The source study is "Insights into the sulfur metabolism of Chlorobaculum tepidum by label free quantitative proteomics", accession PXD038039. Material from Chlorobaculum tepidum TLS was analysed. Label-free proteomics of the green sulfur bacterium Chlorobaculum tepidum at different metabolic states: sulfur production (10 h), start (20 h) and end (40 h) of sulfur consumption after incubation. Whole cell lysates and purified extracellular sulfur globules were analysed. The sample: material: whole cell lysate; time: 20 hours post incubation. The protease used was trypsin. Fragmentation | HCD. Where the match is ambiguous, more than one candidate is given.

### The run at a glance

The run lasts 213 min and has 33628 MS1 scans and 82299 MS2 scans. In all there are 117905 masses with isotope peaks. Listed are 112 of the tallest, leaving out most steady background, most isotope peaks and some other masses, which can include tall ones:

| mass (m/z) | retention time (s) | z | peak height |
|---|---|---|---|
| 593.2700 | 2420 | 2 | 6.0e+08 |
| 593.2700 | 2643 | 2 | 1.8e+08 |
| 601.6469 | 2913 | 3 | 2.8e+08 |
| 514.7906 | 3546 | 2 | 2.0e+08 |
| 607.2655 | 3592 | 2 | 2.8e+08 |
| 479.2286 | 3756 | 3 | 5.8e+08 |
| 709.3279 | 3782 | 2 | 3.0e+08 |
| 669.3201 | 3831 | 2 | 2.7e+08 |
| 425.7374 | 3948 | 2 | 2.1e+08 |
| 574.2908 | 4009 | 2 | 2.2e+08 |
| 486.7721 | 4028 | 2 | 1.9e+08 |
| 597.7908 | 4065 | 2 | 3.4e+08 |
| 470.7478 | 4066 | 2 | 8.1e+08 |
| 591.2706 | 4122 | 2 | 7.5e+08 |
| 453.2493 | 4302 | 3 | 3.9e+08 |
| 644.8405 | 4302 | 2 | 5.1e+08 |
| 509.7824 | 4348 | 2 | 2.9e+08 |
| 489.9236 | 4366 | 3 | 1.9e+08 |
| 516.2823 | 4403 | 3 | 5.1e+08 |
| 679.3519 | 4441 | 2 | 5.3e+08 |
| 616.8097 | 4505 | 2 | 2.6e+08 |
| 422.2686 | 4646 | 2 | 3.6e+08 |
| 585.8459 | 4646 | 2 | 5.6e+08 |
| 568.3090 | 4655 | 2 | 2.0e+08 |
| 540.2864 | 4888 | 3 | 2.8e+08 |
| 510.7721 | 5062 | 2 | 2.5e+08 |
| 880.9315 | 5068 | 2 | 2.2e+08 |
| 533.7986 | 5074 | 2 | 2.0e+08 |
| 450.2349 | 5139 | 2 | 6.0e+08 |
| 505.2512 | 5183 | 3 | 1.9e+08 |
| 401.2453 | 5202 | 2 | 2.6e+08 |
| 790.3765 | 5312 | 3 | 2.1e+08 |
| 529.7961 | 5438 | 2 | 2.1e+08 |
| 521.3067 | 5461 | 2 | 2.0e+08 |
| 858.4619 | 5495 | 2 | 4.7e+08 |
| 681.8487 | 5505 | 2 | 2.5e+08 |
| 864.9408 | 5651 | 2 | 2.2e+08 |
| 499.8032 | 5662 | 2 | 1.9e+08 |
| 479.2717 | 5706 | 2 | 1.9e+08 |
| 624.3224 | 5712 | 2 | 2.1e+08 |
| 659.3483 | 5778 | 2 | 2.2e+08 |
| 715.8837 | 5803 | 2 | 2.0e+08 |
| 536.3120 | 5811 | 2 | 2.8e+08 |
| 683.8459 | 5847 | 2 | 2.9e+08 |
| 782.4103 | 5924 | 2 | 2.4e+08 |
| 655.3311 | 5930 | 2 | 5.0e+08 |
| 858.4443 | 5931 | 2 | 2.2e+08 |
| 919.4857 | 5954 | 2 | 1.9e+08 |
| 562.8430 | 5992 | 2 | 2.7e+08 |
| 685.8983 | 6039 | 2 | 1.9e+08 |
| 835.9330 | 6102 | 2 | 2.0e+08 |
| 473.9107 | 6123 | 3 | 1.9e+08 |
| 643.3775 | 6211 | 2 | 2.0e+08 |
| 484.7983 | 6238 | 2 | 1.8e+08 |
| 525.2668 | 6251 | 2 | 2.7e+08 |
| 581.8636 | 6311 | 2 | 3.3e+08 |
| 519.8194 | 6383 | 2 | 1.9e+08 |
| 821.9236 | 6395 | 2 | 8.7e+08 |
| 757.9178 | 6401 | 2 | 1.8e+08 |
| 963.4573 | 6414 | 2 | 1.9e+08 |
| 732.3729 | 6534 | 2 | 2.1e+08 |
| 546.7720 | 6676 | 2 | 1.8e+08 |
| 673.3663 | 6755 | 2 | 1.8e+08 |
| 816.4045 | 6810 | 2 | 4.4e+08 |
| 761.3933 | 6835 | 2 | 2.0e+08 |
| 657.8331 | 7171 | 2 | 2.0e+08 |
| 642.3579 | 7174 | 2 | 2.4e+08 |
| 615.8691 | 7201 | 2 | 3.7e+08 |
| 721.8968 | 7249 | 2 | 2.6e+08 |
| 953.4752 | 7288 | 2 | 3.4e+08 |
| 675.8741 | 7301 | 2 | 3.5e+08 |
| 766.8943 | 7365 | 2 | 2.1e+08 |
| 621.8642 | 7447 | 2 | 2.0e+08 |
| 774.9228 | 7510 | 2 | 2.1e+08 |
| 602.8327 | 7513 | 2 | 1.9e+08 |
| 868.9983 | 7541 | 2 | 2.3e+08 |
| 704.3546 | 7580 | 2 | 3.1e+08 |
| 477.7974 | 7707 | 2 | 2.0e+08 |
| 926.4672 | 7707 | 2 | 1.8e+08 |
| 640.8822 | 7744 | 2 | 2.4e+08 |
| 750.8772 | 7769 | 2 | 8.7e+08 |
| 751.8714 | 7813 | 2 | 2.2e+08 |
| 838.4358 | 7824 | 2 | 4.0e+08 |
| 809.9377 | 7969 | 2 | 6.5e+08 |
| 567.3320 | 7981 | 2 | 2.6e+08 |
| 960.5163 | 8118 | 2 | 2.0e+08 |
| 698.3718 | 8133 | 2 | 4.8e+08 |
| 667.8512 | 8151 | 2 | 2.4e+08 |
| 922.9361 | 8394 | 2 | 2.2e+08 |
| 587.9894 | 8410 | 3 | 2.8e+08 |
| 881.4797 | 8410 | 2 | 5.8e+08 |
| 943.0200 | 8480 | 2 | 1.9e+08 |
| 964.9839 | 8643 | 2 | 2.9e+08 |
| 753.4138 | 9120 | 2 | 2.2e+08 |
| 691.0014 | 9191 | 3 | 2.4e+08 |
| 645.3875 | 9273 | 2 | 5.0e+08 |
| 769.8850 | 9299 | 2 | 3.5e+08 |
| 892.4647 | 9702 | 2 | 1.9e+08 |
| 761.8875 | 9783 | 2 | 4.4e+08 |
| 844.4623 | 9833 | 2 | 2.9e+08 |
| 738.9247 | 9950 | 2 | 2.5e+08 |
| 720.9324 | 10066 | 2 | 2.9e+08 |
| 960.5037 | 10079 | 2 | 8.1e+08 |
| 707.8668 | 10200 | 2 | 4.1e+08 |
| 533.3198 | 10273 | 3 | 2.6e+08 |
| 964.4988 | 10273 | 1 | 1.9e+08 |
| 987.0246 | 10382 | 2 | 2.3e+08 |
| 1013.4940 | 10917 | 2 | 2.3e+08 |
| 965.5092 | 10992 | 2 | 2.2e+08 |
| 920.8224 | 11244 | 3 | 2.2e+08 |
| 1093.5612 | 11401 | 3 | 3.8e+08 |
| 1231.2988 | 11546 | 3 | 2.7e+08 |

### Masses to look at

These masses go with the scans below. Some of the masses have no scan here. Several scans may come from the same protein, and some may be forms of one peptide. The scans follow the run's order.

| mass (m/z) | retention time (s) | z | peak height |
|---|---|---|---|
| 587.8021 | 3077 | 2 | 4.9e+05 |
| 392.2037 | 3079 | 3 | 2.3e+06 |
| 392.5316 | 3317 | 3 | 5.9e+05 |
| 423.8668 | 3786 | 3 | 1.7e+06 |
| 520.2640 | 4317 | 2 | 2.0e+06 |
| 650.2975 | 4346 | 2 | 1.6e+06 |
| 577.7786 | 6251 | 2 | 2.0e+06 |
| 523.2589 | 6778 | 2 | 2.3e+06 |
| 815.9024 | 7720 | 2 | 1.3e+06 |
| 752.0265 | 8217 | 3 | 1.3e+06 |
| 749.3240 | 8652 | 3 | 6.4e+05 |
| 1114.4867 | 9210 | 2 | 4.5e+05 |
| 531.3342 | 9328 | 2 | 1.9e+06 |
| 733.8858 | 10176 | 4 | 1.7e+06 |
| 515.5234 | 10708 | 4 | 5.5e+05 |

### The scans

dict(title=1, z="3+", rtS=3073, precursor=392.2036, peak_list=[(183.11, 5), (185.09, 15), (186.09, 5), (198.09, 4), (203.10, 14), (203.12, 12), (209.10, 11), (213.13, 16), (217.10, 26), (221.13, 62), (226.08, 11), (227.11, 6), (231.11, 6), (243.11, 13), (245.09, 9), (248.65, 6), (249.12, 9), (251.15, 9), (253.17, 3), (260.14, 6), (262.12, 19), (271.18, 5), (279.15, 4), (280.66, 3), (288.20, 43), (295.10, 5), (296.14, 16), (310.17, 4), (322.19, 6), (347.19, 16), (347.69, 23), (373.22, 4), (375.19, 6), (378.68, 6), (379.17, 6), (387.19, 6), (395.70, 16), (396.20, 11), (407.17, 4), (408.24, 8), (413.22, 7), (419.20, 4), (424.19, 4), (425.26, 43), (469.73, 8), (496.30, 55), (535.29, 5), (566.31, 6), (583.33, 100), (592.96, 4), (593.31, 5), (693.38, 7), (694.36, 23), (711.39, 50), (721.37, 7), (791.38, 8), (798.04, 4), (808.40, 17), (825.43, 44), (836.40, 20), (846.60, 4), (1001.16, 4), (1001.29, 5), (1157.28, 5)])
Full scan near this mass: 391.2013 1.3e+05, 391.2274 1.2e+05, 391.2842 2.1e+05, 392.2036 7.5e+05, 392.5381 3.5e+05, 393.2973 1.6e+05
Fragment matches:
288.20 → y2
425.26 → y3
213.13 → y3++
496.30 → y4
248.65 → y4++
583.33 → y5
711.39 → y6
825.43 → y7
413.22 → y7++
203.10 → b2
271.18 → y2-NH3
408.24 → y3-NH3
566.31 → y5-NH3
693.38 → y6-H2O
694.36 → y6-NH3
347.19 → y6-H2O++
347.69 → y6-NH3++
808.40 → y7-NH3
185.09 → b2-H2O
209.10 → internal AH
221.13 → internal TF-CO
231.11 → internal TF-H2O
243.11 → internal NQ
249.12 → internal TF
251.15 → internal HI
262.12 → internal FN
296.14 → internal SAH
322.19 → internal AHI
424.19 → internal QSAH
Best match: TTFNQSAHIR (confident)
Protein: Sulfite reductase, dissimilatory-type, beta subunit (dsrB-1, Q8KE39)

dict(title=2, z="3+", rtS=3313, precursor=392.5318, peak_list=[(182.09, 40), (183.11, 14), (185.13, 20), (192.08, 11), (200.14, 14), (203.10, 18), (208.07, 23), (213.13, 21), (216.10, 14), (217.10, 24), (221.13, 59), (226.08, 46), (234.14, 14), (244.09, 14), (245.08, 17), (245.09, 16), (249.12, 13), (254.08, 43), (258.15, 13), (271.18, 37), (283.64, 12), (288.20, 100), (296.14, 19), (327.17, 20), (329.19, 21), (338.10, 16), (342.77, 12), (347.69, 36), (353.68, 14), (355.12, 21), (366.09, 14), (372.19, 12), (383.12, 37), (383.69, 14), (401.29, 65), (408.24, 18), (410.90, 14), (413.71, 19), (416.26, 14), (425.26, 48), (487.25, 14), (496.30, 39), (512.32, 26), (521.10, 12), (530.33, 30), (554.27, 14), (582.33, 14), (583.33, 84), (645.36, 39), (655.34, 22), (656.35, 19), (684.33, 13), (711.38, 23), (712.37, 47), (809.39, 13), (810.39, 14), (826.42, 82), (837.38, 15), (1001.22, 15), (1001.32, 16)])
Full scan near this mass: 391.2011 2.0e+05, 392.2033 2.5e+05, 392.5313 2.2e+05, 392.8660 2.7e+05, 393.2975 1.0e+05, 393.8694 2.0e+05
Against scan 1, this peptide measures about 0.98 Da heavier. Recurring here: scan 1's b2, y2, y3, y3++, y4 and y5. Moved by the same mass, divided by the ion's charge: that scan's y6 to 712.37, y7 to 826.42, y7++ to 413.71.
Fragment matches:
288.20 → y2
425.26 → y3
213.13 → y3++
496.30 → y4
583.33 → y5
712.37 → y6
826.42 → y7
413.71 → y7++
487.25 → y8++
203.10 → b2
271.18 → y2-NH3
408.24 → y3-NH3
347.69 → y6-H2O++
809.39 → y7-NH3
296.14 → internal SAH
Best match: TTFNQ(+0.98)SAHIR (leaning); else TTFN(+0.98)QSAHIR (doubtful)
These differ only in where the modification sits.
Protein: Sulfite reductase, dissimilatory-type, beta subunit (dsrB-1, Q8KE39)

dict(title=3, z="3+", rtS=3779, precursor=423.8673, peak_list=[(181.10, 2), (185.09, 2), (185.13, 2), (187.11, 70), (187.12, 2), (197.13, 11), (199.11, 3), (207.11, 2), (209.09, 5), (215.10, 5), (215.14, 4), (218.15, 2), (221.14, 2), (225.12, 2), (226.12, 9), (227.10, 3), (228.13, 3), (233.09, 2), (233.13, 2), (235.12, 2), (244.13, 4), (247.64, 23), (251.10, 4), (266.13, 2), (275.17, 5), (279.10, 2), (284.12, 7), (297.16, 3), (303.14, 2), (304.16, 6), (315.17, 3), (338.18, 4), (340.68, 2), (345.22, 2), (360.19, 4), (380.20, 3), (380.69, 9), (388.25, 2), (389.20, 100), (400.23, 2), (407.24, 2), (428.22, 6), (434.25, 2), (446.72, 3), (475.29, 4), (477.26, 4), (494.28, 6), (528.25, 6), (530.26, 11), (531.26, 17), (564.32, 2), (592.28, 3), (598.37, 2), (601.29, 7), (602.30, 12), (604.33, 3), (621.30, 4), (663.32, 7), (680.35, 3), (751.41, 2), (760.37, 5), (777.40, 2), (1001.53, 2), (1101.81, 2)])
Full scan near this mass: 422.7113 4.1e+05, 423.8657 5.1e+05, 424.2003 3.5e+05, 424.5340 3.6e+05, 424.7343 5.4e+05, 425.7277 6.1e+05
Fragment matches:
494.28 → y3
247.64 → y3++
680.35 → y5
340.68 → y5++
777.40 → y6
389.20 → y6++
446.72 → y7++
528.25 → y8++
215.10 → b2
477.26 → y3-NH3
592.28 → y4-NH3
663.32 → y5-NH3
760.37 → y6-NH3
380.20 → y6-H2O++
380.69 → y6-NH3++
187.11 → a2
251.10 → internal YD-CO
279.10 → internal YD
284.12 → internal DPA
Best match: DVYDPADYRR (confident)
Protein: CAAX prenyl protease 1, putative (CT1509, Q8KCB5)

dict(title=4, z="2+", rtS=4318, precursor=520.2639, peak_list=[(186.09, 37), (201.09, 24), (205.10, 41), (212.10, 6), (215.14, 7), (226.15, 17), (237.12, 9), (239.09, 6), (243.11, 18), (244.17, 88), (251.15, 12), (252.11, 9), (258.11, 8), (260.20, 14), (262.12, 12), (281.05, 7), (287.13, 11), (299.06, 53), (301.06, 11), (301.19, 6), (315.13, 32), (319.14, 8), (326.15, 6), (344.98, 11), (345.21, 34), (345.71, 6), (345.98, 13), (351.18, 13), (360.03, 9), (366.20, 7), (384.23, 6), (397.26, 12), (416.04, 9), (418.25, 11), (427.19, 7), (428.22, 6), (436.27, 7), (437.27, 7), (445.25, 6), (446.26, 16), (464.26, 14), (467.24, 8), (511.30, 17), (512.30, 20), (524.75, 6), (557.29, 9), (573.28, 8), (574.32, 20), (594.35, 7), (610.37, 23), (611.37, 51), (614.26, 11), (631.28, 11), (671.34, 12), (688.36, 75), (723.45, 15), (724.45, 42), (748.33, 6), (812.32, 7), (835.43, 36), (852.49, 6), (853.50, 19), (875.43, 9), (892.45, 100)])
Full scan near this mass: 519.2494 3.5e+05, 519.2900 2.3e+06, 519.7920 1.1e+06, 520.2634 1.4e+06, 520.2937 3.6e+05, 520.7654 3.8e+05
Fragment matches:
244.17 → y2
345.21 → y3
446.26 → y4
574.32 → y5
688.36 → y6
835.43 → y7
892.45 → y8
205.10 → b2
226.15 → y2-H2O
557.29 → y5-NH3
671.34 → y6-NH3
875.43 → y8-NH3
319.14 → internal GFN
428.22 → internal QTTP
Best match: FGFNQTTPK (confident)
Protein: CAAX prenyl protease 1, putative (CT1509, Q8KCB5)

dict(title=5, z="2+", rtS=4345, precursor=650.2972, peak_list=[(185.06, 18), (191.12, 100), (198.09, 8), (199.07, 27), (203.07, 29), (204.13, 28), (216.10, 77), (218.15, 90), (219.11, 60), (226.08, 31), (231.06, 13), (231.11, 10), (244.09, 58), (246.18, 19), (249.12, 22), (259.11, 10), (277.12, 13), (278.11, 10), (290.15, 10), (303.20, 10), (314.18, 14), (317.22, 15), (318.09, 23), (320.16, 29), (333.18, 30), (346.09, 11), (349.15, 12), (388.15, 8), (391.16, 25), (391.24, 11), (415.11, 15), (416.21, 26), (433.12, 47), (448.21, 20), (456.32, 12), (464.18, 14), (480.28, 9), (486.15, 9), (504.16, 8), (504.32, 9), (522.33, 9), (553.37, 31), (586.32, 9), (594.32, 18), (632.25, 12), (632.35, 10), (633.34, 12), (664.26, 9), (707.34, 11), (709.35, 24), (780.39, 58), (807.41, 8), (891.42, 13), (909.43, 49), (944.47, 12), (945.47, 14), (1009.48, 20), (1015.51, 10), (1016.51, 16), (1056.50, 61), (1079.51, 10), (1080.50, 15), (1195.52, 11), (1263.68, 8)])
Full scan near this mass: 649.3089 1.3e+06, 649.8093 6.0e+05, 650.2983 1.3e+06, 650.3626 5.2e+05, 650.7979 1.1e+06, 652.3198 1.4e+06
Fragment matches:
246.18 → y2
317.22 → y3
480.28 → y4
594.32 → y5
709.35 → y6
780.39 → y7
909.43 → y8
1056.50 → y9
244.09 → b2
391.16 → b3
891.42 → y8-H2O
226.08 → b2-H2O
216.10 → a2
349.15 → internal NYA
464.18 → internal ADNY
Best match: NEFEADNYAVK (confident)
Protein: CAAX prenyl protease 1, putative (CT1509, Q8KCB5)
Further peaks fit a co-eluting peptide: AFASDVM(+15.99)EQVGK, charge 2, m/z 649.31; its peaks: y2 204.13, b2 219.11, b3 290.15, y3 303.20, y6 707.34, y10 1079.51

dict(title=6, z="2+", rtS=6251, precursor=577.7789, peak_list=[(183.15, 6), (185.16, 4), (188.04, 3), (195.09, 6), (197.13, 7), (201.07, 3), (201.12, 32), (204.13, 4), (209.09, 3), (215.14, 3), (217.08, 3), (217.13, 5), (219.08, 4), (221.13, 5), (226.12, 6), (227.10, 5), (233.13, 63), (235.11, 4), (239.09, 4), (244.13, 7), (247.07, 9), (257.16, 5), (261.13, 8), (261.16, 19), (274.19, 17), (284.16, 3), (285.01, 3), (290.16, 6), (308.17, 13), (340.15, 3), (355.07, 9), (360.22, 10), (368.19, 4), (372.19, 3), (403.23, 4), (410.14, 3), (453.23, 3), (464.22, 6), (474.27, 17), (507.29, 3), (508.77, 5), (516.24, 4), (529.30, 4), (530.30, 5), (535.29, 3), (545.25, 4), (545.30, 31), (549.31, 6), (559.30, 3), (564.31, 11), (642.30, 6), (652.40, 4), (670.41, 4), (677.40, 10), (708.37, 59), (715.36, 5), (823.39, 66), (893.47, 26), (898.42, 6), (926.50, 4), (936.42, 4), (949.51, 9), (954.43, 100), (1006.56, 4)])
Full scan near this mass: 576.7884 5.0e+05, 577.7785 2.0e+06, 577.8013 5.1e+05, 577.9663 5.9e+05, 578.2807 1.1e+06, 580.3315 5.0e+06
Fragment matches:
274.19 → y2
403.23 → y3
474.27 → y4
545.30 → y5
708.37 → y6
823.39 → y7
954.43 → y8
201.12 → b2
257.16 → y2-NH3
936.42 → y8-H2O
219.08 → internal MD-CO
235.11 → internal YA
247.07 → internal MD
410.14 → internal MDY
Best match: SIMDYAAEVR (confident)
Protein: CAAX prenyl protease 1, putative (CT1509, Q8KCB5)
Further peaks fit a co-eluting peptide: M(+15.99)ISELGFVNK, charge 2, m/z 577.30; its peaks: b2 261.13, y2 261.16, y3 360.22, y4 507.29, y5 564.31, y6 677.40, y8 893.47, y9 1006.56

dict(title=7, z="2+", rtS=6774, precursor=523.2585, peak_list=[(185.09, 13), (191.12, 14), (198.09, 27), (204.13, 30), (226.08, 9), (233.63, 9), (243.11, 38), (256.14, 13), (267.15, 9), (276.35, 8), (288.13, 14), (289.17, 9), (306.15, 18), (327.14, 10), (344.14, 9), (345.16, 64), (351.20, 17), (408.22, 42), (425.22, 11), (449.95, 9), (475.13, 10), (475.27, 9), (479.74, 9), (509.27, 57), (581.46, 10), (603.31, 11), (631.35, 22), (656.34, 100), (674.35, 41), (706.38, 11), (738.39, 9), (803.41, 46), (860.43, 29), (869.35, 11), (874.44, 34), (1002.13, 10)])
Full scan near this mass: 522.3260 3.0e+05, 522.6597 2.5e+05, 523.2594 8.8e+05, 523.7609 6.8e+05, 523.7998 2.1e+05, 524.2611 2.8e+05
Fragment matches:
204.13 → y2
351.20 → y3
408.22 → y4
509.27 → y5
656.34 → y6
803.41 → y7
874.44 → y8
243.11 → b3
226.08 → b3-NH3
288.13 → internal FTG-H2O
306.15 → internal FTG
Best match: GNAFFTGFGK (confident)
Protein: CAAX prenyl protease 1, putative (CT1509, Q8KCB5)

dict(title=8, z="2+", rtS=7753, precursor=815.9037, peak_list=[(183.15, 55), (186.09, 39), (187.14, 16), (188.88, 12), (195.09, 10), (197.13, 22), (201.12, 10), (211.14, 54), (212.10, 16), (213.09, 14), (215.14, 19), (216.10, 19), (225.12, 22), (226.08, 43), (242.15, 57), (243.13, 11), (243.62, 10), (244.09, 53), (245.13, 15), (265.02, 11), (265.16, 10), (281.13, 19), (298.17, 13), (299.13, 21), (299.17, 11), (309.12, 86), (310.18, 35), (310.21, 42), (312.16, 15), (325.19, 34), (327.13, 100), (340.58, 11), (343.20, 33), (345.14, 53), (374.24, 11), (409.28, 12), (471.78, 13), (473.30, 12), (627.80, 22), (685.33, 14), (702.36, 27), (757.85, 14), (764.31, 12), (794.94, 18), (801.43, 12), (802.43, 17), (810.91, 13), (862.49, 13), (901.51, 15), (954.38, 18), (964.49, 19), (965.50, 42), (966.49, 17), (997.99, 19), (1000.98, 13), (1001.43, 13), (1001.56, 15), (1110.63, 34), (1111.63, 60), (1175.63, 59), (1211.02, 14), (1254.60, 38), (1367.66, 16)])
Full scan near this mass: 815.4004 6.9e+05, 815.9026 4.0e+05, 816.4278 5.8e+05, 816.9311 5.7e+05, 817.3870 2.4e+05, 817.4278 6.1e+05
Fragment matches: -
Best match: no confident match

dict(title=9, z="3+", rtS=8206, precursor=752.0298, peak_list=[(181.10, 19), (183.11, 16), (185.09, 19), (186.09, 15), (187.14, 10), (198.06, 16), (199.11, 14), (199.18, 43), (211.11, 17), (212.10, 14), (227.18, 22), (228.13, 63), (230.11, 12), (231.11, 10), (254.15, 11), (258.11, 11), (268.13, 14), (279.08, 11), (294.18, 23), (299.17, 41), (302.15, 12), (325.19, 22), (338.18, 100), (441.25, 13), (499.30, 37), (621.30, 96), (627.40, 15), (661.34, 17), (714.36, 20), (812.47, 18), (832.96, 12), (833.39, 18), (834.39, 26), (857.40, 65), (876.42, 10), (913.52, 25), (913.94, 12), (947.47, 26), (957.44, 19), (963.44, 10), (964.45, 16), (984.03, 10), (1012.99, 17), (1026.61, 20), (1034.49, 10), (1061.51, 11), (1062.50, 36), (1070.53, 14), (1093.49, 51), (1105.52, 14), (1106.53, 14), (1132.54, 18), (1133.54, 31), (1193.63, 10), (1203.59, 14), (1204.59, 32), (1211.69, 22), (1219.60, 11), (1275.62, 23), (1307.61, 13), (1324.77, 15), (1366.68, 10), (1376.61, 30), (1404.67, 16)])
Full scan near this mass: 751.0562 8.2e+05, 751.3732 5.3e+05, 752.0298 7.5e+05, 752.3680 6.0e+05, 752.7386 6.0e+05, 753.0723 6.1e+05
Fragment matches:
338.18 → y2
621.30 → y5
857.40 → y14++
913.94 → y15++
964.45 → y16++
1012.99 → y17++
230.11 → b3
302.15 → y5-H2O++
212.10 → b3-H2O
Best match: AASPTLPEAFRDVYDPADYR (fairly confident)
Protein: CAAX prenyl protease 1, putative (CT1509, Q8KCB5)
Further peaks fit a co-eluting peptide: LLETAM(+15.99)QELGQITGQKPQVR, charge 3, m/z 752.74; its peaks: b2 227.18, y4 499.30, y5 627.40, y7 812.47, y8 913.52, y9 1026.61, y11 1211.69, y12 1324.77

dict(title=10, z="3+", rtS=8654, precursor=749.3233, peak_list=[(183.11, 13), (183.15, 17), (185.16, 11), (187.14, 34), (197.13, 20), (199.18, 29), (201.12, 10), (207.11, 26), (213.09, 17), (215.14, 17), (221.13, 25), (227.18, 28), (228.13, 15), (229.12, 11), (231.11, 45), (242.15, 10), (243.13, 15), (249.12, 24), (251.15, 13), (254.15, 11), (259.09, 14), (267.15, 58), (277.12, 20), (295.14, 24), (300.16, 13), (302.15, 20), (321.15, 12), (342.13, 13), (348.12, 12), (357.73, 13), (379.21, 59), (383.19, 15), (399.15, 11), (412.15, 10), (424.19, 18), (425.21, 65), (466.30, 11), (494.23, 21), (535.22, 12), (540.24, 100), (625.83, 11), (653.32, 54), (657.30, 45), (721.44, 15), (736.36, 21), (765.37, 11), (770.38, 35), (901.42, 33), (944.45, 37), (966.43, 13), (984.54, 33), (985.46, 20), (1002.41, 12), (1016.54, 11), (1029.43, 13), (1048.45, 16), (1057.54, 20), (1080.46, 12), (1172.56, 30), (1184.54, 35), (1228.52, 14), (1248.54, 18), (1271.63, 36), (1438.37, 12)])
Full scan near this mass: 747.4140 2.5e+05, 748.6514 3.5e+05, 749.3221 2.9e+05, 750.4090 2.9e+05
Fragment matches:
425.21 → y3
540.24 → y4
653.32 → y5
1029.43 → y8
295.14 → b2
424.19 → b3
321.15 → y2-NH3
736.36 → y6-CH4SO
1080.46 → y9-CH4SO
535.22 → b4-H2O
267.15 → a2
300.16 → internal GLE
Best match: FFEETGLEFDDNM(+15.99)IDSYR picked at isotope +2 (fairly confident)
Protein: Sulfite reductase, dissimilatory-type, beta subunit (dsrB-1, Q8KE39)

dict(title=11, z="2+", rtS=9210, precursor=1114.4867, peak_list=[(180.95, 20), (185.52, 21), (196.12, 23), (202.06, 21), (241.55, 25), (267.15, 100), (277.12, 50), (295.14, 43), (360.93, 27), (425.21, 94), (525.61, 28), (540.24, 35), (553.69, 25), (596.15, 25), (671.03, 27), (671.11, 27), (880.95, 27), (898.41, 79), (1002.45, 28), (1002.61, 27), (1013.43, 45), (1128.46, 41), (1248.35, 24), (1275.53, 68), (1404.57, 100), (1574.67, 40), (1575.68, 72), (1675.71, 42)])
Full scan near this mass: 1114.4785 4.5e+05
Fragment matches:
425.21 → y3
540.24 → y4
898.41 → y7
1013.43 → y8
1128.46 → y9
1275.53 → y10
1404.57 → y11
1574.67 → y13
1675.71 → y14
295.14 → b2
267.15 → a2
277.12 → internal FE
1575.68 → y13 isotope
Best match: FFEETGLEFDDNMIDSYR (fairly confident)
Protein: Sulfite reductase, dissimilatory-type, beta subunit (dsrB-1, Q8KE39)

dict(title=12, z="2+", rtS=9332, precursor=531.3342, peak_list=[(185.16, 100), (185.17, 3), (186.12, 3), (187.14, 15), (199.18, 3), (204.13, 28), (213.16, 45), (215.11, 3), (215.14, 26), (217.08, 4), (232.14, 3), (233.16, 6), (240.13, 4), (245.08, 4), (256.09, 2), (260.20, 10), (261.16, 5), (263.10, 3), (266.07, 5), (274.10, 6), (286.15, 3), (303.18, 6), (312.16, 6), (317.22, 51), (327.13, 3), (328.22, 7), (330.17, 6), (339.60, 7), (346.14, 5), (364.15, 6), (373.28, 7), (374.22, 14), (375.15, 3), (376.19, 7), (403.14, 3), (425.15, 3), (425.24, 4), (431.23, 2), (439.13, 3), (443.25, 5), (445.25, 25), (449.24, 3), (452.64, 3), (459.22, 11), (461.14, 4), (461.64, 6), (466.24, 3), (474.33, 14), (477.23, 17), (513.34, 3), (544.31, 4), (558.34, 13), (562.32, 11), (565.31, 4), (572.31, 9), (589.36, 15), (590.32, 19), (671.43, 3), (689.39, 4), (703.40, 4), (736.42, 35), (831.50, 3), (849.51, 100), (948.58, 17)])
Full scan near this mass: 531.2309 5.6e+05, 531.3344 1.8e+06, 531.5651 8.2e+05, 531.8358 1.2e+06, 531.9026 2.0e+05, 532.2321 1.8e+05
Fragment matches:
260.20 → y2
373.28 → y3
474.33 → y4
589.36 → y5
736.42 → y6
849.51 → y7
948.58 → y8
213.16 → b2
689.39 → b6
831.50 → y7-H2O
185.16 → a2
187.14 → internal TL-CO
215.14 → internal TL
217.08 → internal DT
233.16 → internal LF-CO
261.16 → internal LF
263.10 → internal FD
312.16 → internal DTL-H2O
328.22 → internal TLI
330.17 → internal DTL
346.14 → internal FDT-H2O
364.15 → internal FDT
376.19 → internal LFD
443.25 → internal DTLI
477.23 → internal LFDT
Best match: IVLFDTLIK (confident)
Protein: CAAX prenyl protease 1, putative (CT1509, Q8KCB5)

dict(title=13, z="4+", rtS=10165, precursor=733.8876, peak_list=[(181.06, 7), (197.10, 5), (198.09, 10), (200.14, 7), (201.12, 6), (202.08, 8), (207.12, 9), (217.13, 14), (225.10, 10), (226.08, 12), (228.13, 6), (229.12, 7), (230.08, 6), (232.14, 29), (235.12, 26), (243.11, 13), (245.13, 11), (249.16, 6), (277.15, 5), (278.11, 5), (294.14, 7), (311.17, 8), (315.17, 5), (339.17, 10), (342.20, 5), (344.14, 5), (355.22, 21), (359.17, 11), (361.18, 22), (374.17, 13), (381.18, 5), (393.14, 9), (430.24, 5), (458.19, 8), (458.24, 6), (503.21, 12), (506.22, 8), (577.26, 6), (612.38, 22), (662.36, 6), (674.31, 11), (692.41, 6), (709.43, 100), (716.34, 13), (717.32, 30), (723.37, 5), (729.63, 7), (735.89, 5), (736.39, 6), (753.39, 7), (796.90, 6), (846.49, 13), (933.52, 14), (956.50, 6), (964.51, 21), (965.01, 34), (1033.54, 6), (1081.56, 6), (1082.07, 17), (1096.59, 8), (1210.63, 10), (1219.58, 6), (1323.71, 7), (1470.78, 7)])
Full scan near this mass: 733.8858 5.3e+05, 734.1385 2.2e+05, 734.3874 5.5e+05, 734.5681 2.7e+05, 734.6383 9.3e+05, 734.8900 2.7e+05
Fragment matches:
612.38 → y5
709.43 → y6
355.22 → y6++
846.49 → y7
933.52 → y8
1096.59 → y9
1210.63 → y10
1323.71 → y11
662.36 → y11++
1470.78 → y12
735.89 → y12++
964.51 → y16++
1081.56 → y18++
243.11 → b2
692.41 → y6-NH3
225.10 → b2-H2O
226.08 → b2-NH3
339.17 → b3-NH3
753.39 → b7-H2O
729.63 → precursor-NH3++++
200.14 → internal NL-CO
201.12 → internal LS
202.08 → internal SN
207.12 → internal PH-CO
217.13 → internal PF-CO
228.13 → internal NL
235.12 → internal PH
245.13 → internal PF
278.11 → internal NY
315.17 → internal NLS
359.17 → internal PFN
361.18 → internal FNV
458.24 → internal PFNV
736.39 → y12++ isotope
965.01 → y16++ isotope
Best match: QNLSNLTPHPFNVFLNYSHPPVLQR (fairly confident)
Protein: CAAX prenyl protease 1, putative (CT1509, Q8KCB5)

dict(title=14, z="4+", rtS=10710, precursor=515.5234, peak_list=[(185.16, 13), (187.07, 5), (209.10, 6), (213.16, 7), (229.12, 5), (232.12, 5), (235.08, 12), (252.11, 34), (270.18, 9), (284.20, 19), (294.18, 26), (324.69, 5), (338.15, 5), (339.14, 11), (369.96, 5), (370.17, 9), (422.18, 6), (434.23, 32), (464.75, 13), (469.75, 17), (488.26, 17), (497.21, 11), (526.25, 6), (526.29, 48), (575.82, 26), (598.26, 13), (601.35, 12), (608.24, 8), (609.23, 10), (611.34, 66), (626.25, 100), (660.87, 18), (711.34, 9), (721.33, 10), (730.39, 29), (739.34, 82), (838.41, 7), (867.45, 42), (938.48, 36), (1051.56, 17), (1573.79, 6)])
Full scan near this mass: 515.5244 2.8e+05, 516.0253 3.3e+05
Fragment matches:
294.18 → y2
488.26 → y4
601.35 → y5
730.39 → y6
867.45 → y7
434.23 → y7++
938.48 → y8
469.75 → y8++
1051.56 → y9
526.29 → y9++
575.82 → y10++
611.34 → y11++
660.87 → y12++
252.11 → b2
339.14 → b3
497.21 → b5
626.25 → b6
739.34 → b7
370.17 → b7++
838.41 → b8
235.08 → b2-NH3
422.18 → b4-H2O
608.24 → b6-H2O
609.23 → b6-NH3
721.33 → b7-H2O
598.26 → a6
711.34 → a7
185.16 → internal LV-CO
187.07 → internal GE
209.10 → internal AH
213.16 → internal LV
270.18 → internal VAV
284.20 → internal LVA
338.15 → internal AHE
Best match: NHSTGELVAVLAHEIGHFK (confident)
Protein: CAAX prenyl protease 1, putative (CT1509, Q8KCB5)

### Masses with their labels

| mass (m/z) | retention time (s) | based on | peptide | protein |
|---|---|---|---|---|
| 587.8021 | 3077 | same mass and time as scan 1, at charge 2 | TTFNQSAHIR | dsrB-1 |
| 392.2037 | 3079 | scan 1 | TTFNQSAHIR | dsrB-1 |
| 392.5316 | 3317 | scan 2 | TTFNQ(+0.98)SAHIR (site uncertain) | dsrB-1 |
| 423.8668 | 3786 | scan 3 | DVYDPADYRR | CAAX prenyl protease 1, putative (Q8KCB5) |
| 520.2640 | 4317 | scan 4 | FGFNQTTPK | CAAX prenyl protease 1, putative (Q8KCB5) |
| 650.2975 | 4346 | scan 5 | NEFEADNYAVK | CAAX prenyl protease 1, putative (Q8KCB5) |
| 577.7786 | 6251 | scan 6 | SIMDYAAEVR | CAAX prenyl protease 1, putative (Q8KCB5) |
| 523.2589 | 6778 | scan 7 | GNAFFTGFGK | CAAX prenyl protease 1, putative (Q8KCB5) |
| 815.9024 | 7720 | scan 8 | unknown | - |
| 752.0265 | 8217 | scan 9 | AASPTLPEAFRDVYDPADYR | CAAX prenyl protease 1, putative (Q8KCB5) |
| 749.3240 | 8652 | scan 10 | FFEETGLEFDDNM(+15.99)IDSYR picked at isotope +2 | dsrB-1 |
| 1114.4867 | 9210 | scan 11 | FFEETGLEFDDNMIDSYR | dsrB-1 |
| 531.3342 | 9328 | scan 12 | IVLFDTLIK | CAAX prenyl protease 1, putative (Q8KCB5) |
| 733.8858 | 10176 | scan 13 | QNLSNLTPHPFNVFLNYSHPPVLQR | CAAX prenyl protease 1, putative (Q8KCB5) |
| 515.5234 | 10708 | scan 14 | NHSTGELVAVLAHEIGHFK | CAAX prenyl protease 1, putative (Q8KCB5) |

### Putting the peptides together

- Scans 1, 2, 10 and 11: 2 peptides of Sulfite reductase, dissimilatory-type, beta subunit (dsrB-1, Q8KE39). These scans cover residues 328-345 and 349-358 of its 359 residues.
- Scans 3, 4, 5, 6, 7, 9, 12, 13 and 14: 9 peptides of CAAX prenyl protease 1, putative (CT1509, Q8KCB5). These scans cover residues 31-51, 131-139, 215-224, 242-251, 255-282, 353-363 and 381-405 of its 415 residues.